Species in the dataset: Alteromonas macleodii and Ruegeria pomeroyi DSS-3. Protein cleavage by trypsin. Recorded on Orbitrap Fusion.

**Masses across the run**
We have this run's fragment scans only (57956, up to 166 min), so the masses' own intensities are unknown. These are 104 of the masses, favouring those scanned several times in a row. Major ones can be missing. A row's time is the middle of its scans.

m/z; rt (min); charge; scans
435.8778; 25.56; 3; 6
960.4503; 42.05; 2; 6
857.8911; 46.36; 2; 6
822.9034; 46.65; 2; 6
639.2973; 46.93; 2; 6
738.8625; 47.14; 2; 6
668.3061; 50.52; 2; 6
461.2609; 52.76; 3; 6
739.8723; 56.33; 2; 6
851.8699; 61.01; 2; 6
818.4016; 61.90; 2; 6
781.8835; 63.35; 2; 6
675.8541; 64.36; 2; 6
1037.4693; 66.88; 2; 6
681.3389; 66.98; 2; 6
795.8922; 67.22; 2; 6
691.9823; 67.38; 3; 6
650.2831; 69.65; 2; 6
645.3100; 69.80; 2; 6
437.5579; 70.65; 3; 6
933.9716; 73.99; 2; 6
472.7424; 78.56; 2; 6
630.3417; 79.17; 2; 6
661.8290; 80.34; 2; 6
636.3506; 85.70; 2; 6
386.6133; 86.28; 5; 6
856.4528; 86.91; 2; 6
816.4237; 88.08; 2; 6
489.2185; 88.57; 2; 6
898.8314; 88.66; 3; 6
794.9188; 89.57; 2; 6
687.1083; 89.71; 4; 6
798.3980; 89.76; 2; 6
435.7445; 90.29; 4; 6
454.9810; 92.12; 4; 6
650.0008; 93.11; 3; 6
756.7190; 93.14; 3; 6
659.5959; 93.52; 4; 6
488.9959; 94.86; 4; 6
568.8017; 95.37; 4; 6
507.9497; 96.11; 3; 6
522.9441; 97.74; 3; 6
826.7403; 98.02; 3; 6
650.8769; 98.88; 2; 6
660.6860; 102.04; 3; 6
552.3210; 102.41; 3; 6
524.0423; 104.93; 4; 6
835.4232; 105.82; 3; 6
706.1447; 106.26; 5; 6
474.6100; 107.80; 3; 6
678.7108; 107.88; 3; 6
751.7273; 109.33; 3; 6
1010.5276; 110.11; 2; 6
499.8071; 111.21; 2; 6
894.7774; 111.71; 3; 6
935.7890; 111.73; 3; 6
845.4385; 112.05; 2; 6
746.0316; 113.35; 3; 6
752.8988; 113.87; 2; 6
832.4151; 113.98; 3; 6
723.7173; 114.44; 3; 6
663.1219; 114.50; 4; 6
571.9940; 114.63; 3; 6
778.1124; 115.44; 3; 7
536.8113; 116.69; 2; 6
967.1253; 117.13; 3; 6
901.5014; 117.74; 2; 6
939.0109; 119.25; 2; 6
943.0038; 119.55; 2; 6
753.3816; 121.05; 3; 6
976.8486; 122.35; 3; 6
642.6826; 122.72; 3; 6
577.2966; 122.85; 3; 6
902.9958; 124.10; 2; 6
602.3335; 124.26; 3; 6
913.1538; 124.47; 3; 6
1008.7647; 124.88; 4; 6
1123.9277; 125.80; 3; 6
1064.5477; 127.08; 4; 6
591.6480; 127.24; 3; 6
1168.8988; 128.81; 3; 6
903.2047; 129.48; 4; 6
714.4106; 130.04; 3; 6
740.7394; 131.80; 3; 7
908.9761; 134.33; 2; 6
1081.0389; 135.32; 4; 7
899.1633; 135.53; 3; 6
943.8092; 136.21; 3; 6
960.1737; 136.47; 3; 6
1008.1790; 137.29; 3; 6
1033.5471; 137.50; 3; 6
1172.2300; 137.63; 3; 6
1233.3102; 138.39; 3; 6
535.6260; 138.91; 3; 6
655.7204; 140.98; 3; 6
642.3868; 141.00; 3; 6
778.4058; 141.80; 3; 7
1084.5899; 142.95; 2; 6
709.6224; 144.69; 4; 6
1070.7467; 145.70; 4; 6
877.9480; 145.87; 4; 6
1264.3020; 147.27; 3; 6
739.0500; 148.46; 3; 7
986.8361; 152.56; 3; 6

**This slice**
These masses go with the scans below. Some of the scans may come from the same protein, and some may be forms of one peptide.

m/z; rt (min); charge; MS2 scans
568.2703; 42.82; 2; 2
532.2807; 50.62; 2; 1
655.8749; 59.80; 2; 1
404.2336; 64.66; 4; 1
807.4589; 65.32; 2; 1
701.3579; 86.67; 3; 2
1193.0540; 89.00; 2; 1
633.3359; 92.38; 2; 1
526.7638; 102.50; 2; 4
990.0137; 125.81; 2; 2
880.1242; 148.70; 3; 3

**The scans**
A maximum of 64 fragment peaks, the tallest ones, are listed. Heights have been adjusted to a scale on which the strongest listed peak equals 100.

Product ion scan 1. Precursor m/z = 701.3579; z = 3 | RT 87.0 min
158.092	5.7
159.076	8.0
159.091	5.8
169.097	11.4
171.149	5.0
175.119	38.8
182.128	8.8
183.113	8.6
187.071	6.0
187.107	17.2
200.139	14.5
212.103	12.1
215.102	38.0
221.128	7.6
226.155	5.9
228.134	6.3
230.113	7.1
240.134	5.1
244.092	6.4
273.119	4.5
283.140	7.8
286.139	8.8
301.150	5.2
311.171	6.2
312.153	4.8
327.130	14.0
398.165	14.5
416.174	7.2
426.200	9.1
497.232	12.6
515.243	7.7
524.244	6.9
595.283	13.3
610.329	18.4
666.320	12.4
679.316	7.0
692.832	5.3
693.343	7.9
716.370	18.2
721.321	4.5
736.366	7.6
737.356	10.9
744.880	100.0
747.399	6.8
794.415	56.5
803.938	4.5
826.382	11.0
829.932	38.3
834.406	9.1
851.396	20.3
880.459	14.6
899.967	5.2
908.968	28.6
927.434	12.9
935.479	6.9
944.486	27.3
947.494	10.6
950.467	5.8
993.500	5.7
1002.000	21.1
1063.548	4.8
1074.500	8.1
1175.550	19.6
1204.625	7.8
Explained peaks: 175.119 [y1], 524.244 [y4], 595.283 [y5], 666.320 [y6], 737.356 [y7], 851.396 [y8], 426.200 [y8^2], 950.467 [y9], 1063.548 [y10], 610.329 [y11^2], 716.370 [y13^2], 744.880 [y14^2], 794.415 [y15^2], 829.932 [y16^2], 880.459 [y17^2], 908.968 [y18^2], 944.486 [y19^2], 1002.000 [y20^2], 215.102 [b2], 286.139 [b3], 515.243 [b6], 158.092 [y1-17], 273.119 [y2-17], 736.366 [y14-17^2], 899.967 [y18-18^2], 935.479 [y19-18^2], 497.232 [b6-18], 187.107 [a2], 159.076 [int. GT], 187.071 [int. DA], 212.103 [int. AGT-18], 228.134 [int. AVG], 230.113 [int. AGT], 244.092 [int. DAG], 301.150 [int. AGTA]
Top hit: VDAGTAVGPDRLVNAAAAYDR
Estimated probability: 0.99

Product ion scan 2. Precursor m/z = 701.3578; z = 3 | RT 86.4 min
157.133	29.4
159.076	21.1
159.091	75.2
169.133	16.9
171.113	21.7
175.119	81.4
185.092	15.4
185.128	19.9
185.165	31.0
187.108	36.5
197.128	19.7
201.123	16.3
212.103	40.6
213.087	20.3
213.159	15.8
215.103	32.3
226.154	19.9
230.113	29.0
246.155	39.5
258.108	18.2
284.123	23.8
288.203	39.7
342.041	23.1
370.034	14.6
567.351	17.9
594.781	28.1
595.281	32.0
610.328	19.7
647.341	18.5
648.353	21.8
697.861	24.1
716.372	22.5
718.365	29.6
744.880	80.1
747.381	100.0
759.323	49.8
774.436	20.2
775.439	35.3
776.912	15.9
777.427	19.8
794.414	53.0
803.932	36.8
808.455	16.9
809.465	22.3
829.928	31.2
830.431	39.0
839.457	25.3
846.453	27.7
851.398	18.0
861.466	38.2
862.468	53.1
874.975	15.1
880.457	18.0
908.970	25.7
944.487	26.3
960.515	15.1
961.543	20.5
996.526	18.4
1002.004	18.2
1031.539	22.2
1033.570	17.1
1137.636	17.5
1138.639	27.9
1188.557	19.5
Same precursor as scan 1. Shared peaks include that scan's y13^2, y14^2, y15^2, y16^2, y17^2, y18^2, y19^2 and y20^2.
Explained peaks: 175.119 [y1], 595.281 [y5], 851.398 [y8], 610.328 [y11^2], 716.372 [y13^2], 744.880 [y14^2], 794.414 [y15^2], 829.928 [y16^2], 880.457 [y17^2], 908.970 [y18^2], 944.487 [y19^2], 1002.004 [y20^2], 215.103 [b2], 187.108 [a2], 212.103 [int. AGT-18], 230.113 [int. AGT], 830.431 [y16^2+i]
Top hit: VDAGTAVGPDRLVNAAAAYDR
Estimated probability: 0.99

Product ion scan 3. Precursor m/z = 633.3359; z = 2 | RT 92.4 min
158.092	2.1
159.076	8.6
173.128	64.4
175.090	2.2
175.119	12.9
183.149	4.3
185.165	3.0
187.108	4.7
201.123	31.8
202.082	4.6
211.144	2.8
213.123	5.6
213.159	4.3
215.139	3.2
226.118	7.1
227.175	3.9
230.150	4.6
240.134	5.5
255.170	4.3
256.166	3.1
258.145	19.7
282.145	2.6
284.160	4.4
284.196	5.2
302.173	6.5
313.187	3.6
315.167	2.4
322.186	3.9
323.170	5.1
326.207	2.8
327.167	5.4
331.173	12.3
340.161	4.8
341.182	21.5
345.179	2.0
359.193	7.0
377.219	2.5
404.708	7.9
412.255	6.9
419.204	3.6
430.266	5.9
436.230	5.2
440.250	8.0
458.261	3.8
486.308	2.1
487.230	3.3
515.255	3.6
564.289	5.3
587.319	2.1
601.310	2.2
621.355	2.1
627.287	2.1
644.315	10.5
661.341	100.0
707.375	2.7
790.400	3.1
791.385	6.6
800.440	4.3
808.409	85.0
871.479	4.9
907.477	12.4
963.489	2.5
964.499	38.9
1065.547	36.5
Explained peaks: 175.119 [y1], 322.186 [y2], 436.230 [y3], 564.289 [y4], 661.341 [y5], 331.173 [y5^2], 808.409 [y6], 404.708 [y6^2], 907.477 [y7], 964.499 [y8], 1065.547 [y9], 201.123 [b2], 302.173 [b3], 359.193 [b4], 458.261 [b5], 158.092 [y1-17], 419.204 [y3-17], 644.315 [y5-17], 791.385 [y6-17], 284.160 [b3-18], 341.182 [b4-18], 440.250 [b5-18], 587.319 [b6-18], 173.128 [a2], 430.266 [a5], 159.076 [int. TG], 215.139 [int. LT], 226.118 [int. PQ], 240.134 [int. TGV-18], 258.145 [int. TGV], 340.161 [int. PQN], 487.230 [int. FPQN]
Top hit: SLTGVFPQNFR
Estimated probability: 0.99

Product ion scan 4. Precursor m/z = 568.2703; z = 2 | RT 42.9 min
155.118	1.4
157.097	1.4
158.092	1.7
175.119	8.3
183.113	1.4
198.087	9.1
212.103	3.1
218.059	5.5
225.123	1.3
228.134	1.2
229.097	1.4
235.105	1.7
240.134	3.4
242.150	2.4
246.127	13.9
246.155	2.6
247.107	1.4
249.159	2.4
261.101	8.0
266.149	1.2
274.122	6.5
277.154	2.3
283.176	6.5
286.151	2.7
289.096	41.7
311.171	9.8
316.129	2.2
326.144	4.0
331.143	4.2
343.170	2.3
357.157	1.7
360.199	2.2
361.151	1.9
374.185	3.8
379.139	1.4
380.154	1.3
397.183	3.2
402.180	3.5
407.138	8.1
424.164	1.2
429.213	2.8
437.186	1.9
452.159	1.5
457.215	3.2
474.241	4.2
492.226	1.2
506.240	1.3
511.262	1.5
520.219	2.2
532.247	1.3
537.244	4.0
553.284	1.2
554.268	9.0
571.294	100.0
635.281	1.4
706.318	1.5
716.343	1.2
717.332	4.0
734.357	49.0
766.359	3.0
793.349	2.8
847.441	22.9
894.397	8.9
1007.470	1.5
Explained peaks: 175.119 [y1], 246.155 [y2], 360.199 [y3], 474.241 [y4], 571.294 [y5], 286.151 [y5^2], 734.357 [y6], 847.441 [y7], 1007.470 [y8], 289.096 [b3], 402.180 [b4], 158.092 [y1-17], 343.170 [y3-17], 457.215 [y4-17], 554.268 [y5-17], 717.332 [y6-17], 261.101 [a3], 374.185 [a4], 212.103 [int. PN], 218.059 [int. GC(cam)], 246.127 [int. C(cam)L-28], 249.159 [int. LY-28], 274.122 [int. C(cam)L], 277.154 [int. LY], 326.144 [int. PNN], 331.143 [int. GC(cam)L], 397.183 [int. PNNA], 437.186 [int. C(cam)LY]
Top hit: AGC(cam)LYPNNAR
Estimated probability: 0.99
Apparently also in the isolation window: IQTSAEEAMR, charge 2, m/z 568.27; its peaks: 242.150 [b2], 506.240 [y4], 635.281 [y5], 706.318 [y6], 793.349 [y7], 894.397 [y8]

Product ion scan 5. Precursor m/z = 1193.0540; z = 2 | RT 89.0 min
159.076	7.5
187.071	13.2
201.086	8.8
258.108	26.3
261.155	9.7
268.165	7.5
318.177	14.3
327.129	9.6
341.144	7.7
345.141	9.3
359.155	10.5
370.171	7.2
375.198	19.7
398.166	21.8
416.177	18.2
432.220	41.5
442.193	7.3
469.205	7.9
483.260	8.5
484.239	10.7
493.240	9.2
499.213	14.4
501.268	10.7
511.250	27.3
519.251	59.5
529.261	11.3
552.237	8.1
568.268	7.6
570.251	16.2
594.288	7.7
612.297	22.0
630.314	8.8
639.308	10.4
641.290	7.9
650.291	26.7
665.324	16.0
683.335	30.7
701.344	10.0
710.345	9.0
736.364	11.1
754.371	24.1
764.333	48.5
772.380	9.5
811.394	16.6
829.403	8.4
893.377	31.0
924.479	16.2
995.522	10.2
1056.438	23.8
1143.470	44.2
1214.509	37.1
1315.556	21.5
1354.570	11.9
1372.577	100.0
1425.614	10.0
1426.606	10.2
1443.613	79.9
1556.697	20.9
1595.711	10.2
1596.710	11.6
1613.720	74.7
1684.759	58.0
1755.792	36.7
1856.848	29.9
Explained peaks: 261.155 [y3], 318.177 [y4], 375.198 [y5], 432.220 [y6], 519.251 [y7], 650.291 [y8], 764.333 [y9], 893.377 [y10], 1056.438 [y11], 1143.470 [y12], 1214.509 [y13], 1315.556 [y14], 1372.577 [y15], 1443.613 [y16], 1556.697 [y17], 1613.720 [y18], 1684.759 [y19], 1755.792 [y20], 1856.848 [y21], 159.076 [b2], 345.141 [b4], 416.177 [b5], 529.261 [b6], 630.314 [b7], 701.344 [b8], 772.380 [b9], 829.403 [b10], 1354.570 [y15-18], 1425.614 [y16-18], 1595.711 [y18-18], 327.129 [b4-18], 398.166 [b5-18], 511.250 [b6-18], 612.297 [b7-18], 683.335 [b8-18], 754.371 [b9-18], 811.394 [b10-18], 924.479 [b11-18], 995.522 [b12-18], 501.268 [a6], 187.071 [int. GE], 201.086 [int. EA], 258.108 [int. GEA], 359.155 [int. TGEA], 1426.606 [y16-18+i], 1596.710 [y18-18+i]
Top hit: GTGEALTAAGLAGTASYENMSGGGGGK
Estimated probability: 0.99

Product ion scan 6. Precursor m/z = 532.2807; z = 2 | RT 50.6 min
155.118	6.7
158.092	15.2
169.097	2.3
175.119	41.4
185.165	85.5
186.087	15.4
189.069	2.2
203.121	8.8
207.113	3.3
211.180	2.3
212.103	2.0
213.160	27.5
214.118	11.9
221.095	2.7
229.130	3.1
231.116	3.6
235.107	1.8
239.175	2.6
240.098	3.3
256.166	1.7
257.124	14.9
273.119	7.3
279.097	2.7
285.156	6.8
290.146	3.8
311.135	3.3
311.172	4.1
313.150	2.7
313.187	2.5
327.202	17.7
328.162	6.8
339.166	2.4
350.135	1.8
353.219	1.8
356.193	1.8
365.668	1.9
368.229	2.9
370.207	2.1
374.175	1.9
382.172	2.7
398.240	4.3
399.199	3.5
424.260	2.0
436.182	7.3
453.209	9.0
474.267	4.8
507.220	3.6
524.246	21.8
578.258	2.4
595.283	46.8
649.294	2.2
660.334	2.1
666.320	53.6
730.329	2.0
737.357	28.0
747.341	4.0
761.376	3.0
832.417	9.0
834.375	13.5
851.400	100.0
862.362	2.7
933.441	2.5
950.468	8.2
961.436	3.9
Relative to scan 2, this peptide measures about 1038.50 Da lighter. Recurring here: that scan's y1, y5 and y8.
Explained peaks: 175.119 [y1], 290.146 [y2], 453.209 [y3], 524.246 [y4], 595.283 [y5], 666.320 [y6], 737.357 [y7], 851.400 [y8], 950.468 [y9], 213.160 [b2], 327.202 [b3], 398.240 [b4], 158.092 [y1-17], 273.119 [y2-17], 436.182 [y3-17], 507.220 [y4-17], 578.258 [y5-17], 649.294 [y6-17], 834.375 [y8-17], 933.441 [y9-17], 185.165 [a2], 186.087 [int. NA], 207.113 [int. AY-28], 214.118 [int. VN], 235.107 [int. AY], 257.124 [int. NAA], 279.097 [int. YD], 285.156 [int. VNA], 328.162 [int. NAAA], 350.135 [int. AYD], 356.193 [int. VNAA]
Top hit: LVNAAAAYDR
Estimated probability: 0.99

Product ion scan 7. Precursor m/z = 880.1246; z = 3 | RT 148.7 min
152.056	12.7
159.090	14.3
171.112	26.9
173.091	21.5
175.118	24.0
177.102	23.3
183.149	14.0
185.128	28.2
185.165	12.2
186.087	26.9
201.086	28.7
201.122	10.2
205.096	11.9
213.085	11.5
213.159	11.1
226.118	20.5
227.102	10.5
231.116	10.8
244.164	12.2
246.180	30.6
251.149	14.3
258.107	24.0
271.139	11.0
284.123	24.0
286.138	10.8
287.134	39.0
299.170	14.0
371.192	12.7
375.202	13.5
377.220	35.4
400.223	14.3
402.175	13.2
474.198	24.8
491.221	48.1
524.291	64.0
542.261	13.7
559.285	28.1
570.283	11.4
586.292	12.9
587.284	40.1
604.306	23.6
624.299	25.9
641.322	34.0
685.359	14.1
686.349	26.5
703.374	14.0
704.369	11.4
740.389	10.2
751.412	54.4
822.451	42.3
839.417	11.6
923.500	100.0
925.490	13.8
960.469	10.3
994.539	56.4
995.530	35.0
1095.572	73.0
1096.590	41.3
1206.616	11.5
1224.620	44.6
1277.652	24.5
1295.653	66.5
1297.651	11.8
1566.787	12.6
Explained peaks: 246.180 [y2], 377.220 [y3], 524.291 [y4], 751.412 [y6], 822.451 [y7], 923.500 [y8], 994.539 [y9], 1095.572 [y10], 1224.620 [y11], 1295.653 [y12], 205.096 [b2], 491.221 [b5], 604.306 [b6], 703.374 [b7], 960.469 [b10], 1206.616 [y11-18], 1277.652 [y12-18], 402.175 [b4-18], 474.198 [b5-17], 586.292 [b6-18], 587.284 [b6-17], 685.359 [b7-18], 686.349 [b7-17], 177.102 [a2], 171.112 [int. VA], 173.091 [int. TA], 185.128 [int. AL], 185.165 [int. LV-28], 186.087 [int. NA], 201.086 [int. AE], 213.159 [int. LV], 231.116 [int. MV], 258.107 [int. ADA], 271.139 [int. GNV], 286.138 [int. VAD], 287.134 [int. TNA], 299.170 [int. NAL], 371.192 [int. ADAL], 375.202 [int. NIF]
Top hit: GFTNALVADALGNVAETATANIFMVK
Estimated probability: 0.99

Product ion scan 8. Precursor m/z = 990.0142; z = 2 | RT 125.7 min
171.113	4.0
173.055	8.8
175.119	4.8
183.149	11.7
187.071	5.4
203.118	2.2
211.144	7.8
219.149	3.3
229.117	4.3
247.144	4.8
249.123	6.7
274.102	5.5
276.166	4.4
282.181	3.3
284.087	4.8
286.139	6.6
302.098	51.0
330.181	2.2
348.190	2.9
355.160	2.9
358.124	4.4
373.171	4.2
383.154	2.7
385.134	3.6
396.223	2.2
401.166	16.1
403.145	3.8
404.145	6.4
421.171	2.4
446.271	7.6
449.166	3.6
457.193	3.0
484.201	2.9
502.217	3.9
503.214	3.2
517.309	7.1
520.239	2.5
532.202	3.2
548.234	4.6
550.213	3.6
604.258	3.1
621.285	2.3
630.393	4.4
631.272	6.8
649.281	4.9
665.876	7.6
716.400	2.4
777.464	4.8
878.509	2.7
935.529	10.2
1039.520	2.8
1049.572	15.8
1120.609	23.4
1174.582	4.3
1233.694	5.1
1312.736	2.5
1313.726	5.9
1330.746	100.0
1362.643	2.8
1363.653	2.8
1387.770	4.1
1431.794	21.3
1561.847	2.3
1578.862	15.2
Explained peaks: 175.119 [y1], 276.166 [y2], 446.271 [y4], 517.309 [y5], 630.393 [y6], 777.464 [y7], 878.509 [y8], 935.529 [y9], 1049.572 [y10], 1120.609 [y11], 1233.694 [y12], 1330.746 [y13], 665.876 [y13^2], 1431.794 [y14], 716.400 [y14^2], 1578.862 [y15], 173.055 [b2], 302.098 [b3], 401.166 [b4], 548.234 [b5], 649.281 [b6], 1312.736 [y13-18], 1313.726 [y13-17], 1561.847 [y15-17], 284.087 [b3-18], 383.154 [b4-18], 631.272 [b6-18], 274.102 [a3], 373.171 [a4], 520.239 [a5], 621.285 [a6], 171.113 [int. GI], 183.149 [int. PI-28], 187.071 [int. GE], 211.144 [int. PI], 219.149 [int. VF-28], 229.117 [int. EV], 247.144 [int. VF], 249.123 [int. FT], 282.181 [int. PIA], 286.139 [int. GEV], 330.181 [int. VFT-18], 348.190 [int. VFT], 396.223 [int. PIAN]
Top hit: DGEVFTPIANGTFLAGITR
Estimated probability: 0.99

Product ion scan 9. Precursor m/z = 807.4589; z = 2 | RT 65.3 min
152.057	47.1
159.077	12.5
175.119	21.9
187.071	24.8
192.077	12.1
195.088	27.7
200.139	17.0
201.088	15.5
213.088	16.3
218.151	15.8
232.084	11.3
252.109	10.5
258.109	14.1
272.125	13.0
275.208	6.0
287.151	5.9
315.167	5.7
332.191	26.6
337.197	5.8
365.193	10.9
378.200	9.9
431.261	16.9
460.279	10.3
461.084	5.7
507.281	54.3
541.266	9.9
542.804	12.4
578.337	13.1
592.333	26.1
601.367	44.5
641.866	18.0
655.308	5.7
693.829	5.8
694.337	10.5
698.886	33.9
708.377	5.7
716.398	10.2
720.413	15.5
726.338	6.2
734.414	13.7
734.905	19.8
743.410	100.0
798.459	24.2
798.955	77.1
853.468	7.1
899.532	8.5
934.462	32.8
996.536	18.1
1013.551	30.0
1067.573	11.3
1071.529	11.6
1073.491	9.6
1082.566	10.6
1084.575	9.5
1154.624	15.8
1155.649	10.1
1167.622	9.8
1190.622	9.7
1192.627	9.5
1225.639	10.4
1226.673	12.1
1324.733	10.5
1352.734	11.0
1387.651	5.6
Explained peaks: 218.151 [y2], 332.191 [y3], 431.261 [y4], 601.367 [y6], 716.398 [y7], 1154.624 [y11], 460.279 [b3], 1013.551 [b8], 507.281 [b8^2], 1084.575 [b9], 542.804 [b9^2], 592.333 [b10^2], 641.866 [b11^2], 698.886 [b12^2], 734.414 [b13^2], 200.139 [y2-18], 315.167 [y3-17], 287.151 [b2-17], 996.536 [b8-17], 1067.573 [b9-17], 798.459 [prec-18^2], 798.955 [prec-17^2], 159.077 [int. DA-28], 187.071 [int. DA]
Top hit: FRRPVLEDAVVNAK
Estimated probability: 0.99

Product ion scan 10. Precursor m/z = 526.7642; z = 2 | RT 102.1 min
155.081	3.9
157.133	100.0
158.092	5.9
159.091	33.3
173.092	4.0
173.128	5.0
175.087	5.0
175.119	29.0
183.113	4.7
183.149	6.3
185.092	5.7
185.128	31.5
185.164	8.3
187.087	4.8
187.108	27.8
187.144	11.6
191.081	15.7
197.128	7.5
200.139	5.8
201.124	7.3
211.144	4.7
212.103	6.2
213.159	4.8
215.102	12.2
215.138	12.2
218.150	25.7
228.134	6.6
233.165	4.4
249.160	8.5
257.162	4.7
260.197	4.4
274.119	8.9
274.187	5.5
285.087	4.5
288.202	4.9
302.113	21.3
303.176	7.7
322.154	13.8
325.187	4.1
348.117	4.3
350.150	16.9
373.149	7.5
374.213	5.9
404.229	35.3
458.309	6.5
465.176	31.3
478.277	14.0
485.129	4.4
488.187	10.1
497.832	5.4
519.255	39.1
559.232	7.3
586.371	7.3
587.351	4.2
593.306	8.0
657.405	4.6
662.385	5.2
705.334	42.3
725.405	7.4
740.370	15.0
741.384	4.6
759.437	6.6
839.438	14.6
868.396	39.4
Explained peaks: 218.150 [y2], 404.229 [y3], 519.255 [y4], 705.334 [y5], 868.396 [y6], 185.128 [b2], 200.139 [y2-18], 201.124 [y2-17], 157.133 [a2], 274.119 [int. WD-28], 302.113 [int. WD], 322.154 [int. YW-28], 350.150 [int. YW], 373.149 [int. DWA], 465.176 [int. YWD], 559.232 [int. WDWA], 159.091 [Imm-W]
Top hit: ALYWDWAK
Estimated probability: 0.99

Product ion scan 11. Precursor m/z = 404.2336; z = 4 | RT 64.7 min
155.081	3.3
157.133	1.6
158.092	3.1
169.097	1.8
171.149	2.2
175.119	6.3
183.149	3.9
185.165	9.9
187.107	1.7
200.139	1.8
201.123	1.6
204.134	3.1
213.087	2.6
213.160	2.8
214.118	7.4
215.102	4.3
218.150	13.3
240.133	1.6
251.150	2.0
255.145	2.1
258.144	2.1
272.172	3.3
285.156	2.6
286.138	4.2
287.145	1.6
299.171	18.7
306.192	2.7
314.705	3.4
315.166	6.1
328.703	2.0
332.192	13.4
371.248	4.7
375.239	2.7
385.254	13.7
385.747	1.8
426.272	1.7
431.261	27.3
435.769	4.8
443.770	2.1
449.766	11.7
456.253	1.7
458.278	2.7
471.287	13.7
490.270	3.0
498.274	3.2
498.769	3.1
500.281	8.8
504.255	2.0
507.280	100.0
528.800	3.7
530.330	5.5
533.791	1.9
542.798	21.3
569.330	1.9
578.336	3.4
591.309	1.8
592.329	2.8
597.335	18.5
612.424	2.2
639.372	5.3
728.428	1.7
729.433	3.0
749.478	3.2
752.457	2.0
The same neutral mass as scan 9, in a different charge state. Recurring here: scan 9's b8^2, b9^2, b10^2, y2, y3 and y4.
Explained peaks: 218.150 [y2], 332.192 [y3], 431.261 [y4], 530.330 [y5], 328.703 [b5^2], 449.766 [b7^2], 507.280 [b8^2], 542.798 [b9^2], 592.329 [b10^2], 200.139 [y2-18], 201.123 [y2-17], 315.166 [y3-17], 639.372 [b5-17], 752.457 [b6-17], 498.274 [b8-18^2], 498.769 [b8-17^2], 533.791 [b9-18^2], 185.165 [int. VL-28], 213.160 [int. VL], 214.118 [int. VN], 285.156 [int. VNA], 286.138 [int. DAV]
Top hit: FRRPVLEDAVVNAK
Estimated probability: 0.99

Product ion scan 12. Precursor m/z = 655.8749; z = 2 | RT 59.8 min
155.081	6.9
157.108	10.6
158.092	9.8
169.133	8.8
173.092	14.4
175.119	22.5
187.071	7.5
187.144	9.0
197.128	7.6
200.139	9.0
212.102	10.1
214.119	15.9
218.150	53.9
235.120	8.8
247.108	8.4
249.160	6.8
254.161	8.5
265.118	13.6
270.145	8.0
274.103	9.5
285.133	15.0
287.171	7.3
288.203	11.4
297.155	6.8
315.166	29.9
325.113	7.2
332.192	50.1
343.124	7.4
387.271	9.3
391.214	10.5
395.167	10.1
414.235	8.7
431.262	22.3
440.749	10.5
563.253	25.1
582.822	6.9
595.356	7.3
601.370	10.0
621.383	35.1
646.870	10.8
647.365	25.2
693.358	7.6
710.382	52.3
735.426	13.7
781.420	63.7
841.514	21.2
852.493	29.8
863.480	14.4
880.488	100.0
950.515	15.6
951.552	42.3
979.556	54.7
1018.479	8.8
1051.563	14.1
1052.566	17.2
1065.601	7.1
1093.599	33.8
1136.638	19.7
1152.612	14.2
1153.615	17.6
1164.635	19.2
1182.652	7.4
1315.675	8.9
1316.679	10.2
Relative to scan 9, the neutral mass is about 303.17 Da lighter. The peaks in common include scan 9's y2, y3, y4 and y6. Shifted by that mass, divided by the ion's charge: scan 9's b8 to 710.382 (b6 here), b9 to 781.420 (b7 here), b9^2 to 391.214 (b7^2 here), b10^2 to 440.749 (b8^2 here), b13^2 to 582.822 (b11^2 here).
Explained peaks: 218.150 [y2], 332.192 [y3], 431.262 [y4], 601.370 [y6], 254.161 [b2], 595.356 [b5], 710.382 [b6], 781.420 [b7], 391.214 [b7^2], 880.488 [b8], 440.749 [b8^2], 979.556 [b9], 1093.599 [b10], 1164.635 [b11], 582.822 [b11^2], 200.139 [y2-18], 315.166 [y3-17], 414.235 [y4-17], 1136.638 [y11-18], 693.358 [b6-17], 852.493 [a8], 1065.601 [a10], 646.870 [prec-18^2], 647.365 [prec-17^2], 169.133 [int. PV-28], 187.071 [int. DA], 197.128 [int. PV], 214.119 [int. VN]
Top hit: RPVLEDAVVNAK
Estimated probability: 0.99
Apparently also in the isolation window: ATGDSTLYTTSQNPHVIR, charge 3, m/z 654.33; its peaks: 173.092 [b2], 175.119 [y1], 288.203 [y2], 387.271 [y3], 621.383 [y5], 735.426 [y6], 863.480 [y7], 950.515 [y8], 1051.563 [y9], 1152.612 [y10], 1315.675 [y11]

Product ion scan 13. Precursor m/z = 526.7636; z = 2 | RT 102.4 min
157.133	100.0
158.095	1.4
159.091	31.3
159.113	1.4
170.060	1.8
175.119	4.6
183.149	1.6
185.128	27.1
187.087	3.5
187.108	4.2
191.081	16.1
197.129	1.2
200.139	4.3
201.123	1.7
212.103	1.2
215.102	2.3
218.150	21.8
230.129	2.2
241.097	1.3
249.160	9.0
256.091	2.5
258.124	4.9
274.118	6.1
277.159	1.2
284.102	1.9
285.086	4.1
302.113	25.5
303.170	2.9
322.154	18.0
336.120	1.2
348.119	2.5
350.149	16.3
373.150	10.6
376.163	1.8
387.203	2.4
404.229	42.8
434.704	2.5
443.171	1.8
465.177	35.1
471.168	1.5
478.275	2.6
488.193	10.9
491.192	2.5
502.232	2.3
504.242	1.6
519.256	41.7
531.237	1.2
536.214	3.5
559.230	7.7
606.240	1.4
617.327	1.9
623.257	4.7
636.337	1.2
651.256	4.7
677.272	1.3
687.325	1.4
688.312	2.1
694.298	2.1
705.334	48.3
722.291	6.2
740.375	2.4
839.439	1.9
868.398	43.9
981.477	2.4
Same precursor as scan 10 and at about the same time. Recurring here: scan 10's b2, y2, y3, y4, y5 and y6.
Explained peaks: 218.150 [y2], 404.229 [y3], 519.256 [y4], 705.334 [y5], 868.398 [y6], 434.704 [y6^2], 981.477 [y7], 185.128 [b2], 200.139 [y2-18], 201.123 [y2-17], 387.203 [y3-17], 502.232 [y4-17], 687.325 [y5-18], 688.312 [y5-17], 157.133 [a2], 230.129 [int. WA-28], 258.124 [int. WA], 274.118 [int. WD-28], 302.113 [int. WD], 322.154 [int. YW-28], 350.149 [int. YW], 373.150 [int. DWA], 465.177 [int. YWD], 488.193 [int. WDW], 559.230 [int. WDWA], 651.256 [int. YWDW], 159.091 [Imm-W]
Top hit: ALYWDWAK
Estimated probability: 0.99

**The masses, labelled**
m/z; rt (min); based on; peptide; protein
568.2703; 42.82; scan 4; AGC(cam)LYPNNAR; Probable branched-chain-amino-acid aminotransferase (Q5LXH5)
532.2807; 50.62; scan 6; LVNAAAAYDR; coaX
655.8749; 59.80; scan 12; RPVLEDAVVNAK; Probable branched-chain-amino-acid aminotransferase (Q5LXH5)
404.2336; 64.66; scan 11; FRRPVLEDAVVNAK; Probable branched-chain-amino-acid aminotransferase (Q5LXH5)
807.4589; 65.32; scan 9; FRRPVLEDAVVNAK; Probable branched-chain-amino-acid aminotransferase (Q5LXH5)
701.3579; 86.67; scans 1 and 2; VDAGTAVGPDRLVNAAAAYDR; coaX
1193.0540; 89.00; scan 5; GTGEALTAAGLAGTASYENMSGGGGGK; Bordetella uptake gene family protein (Q5LWY4)
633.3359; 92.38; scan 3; SLTGVFPQNFR; Bordetella uptake gene family protein (Q5LWY4)
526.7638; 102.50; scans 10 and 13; ALYWDWAK; Probable branched-chain-amino-acid aminotransferase (Q5LXH5)
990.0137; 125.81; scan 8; DGEVFTPIANGTFLAGITR; Probable branched-chain-amino-acid aminotransferase (Q5LXH5)
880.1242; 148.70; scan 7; GFTNALVADALGNVAETATANIFMVK; Probable branched-chain-amino-acid aminotransferase (Q5LXH5)

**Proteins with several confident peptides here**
- Scans 1, 2 and 6: 2 peptides of Type III pantothenate kinase (coaX, Q5LPT8). These scans cover residues 100-120 of its 259 residues.
- Scans 3 and 5: 2 peptides of Bordetella uptake gene family protein (SPO0186, Q5LWY4). These scans cover residues 51-77 and 104-114 of its 325 residues.
- Scans 4, 7, 8, 9, 10, 11, 12 and 13: 6 peptides of Probable branched-chain-amino-acid aminotransferase (SPO0388, Q5LXH5). These scans cover residues 140-163, 172-216 and 277-284 of its 287 residues.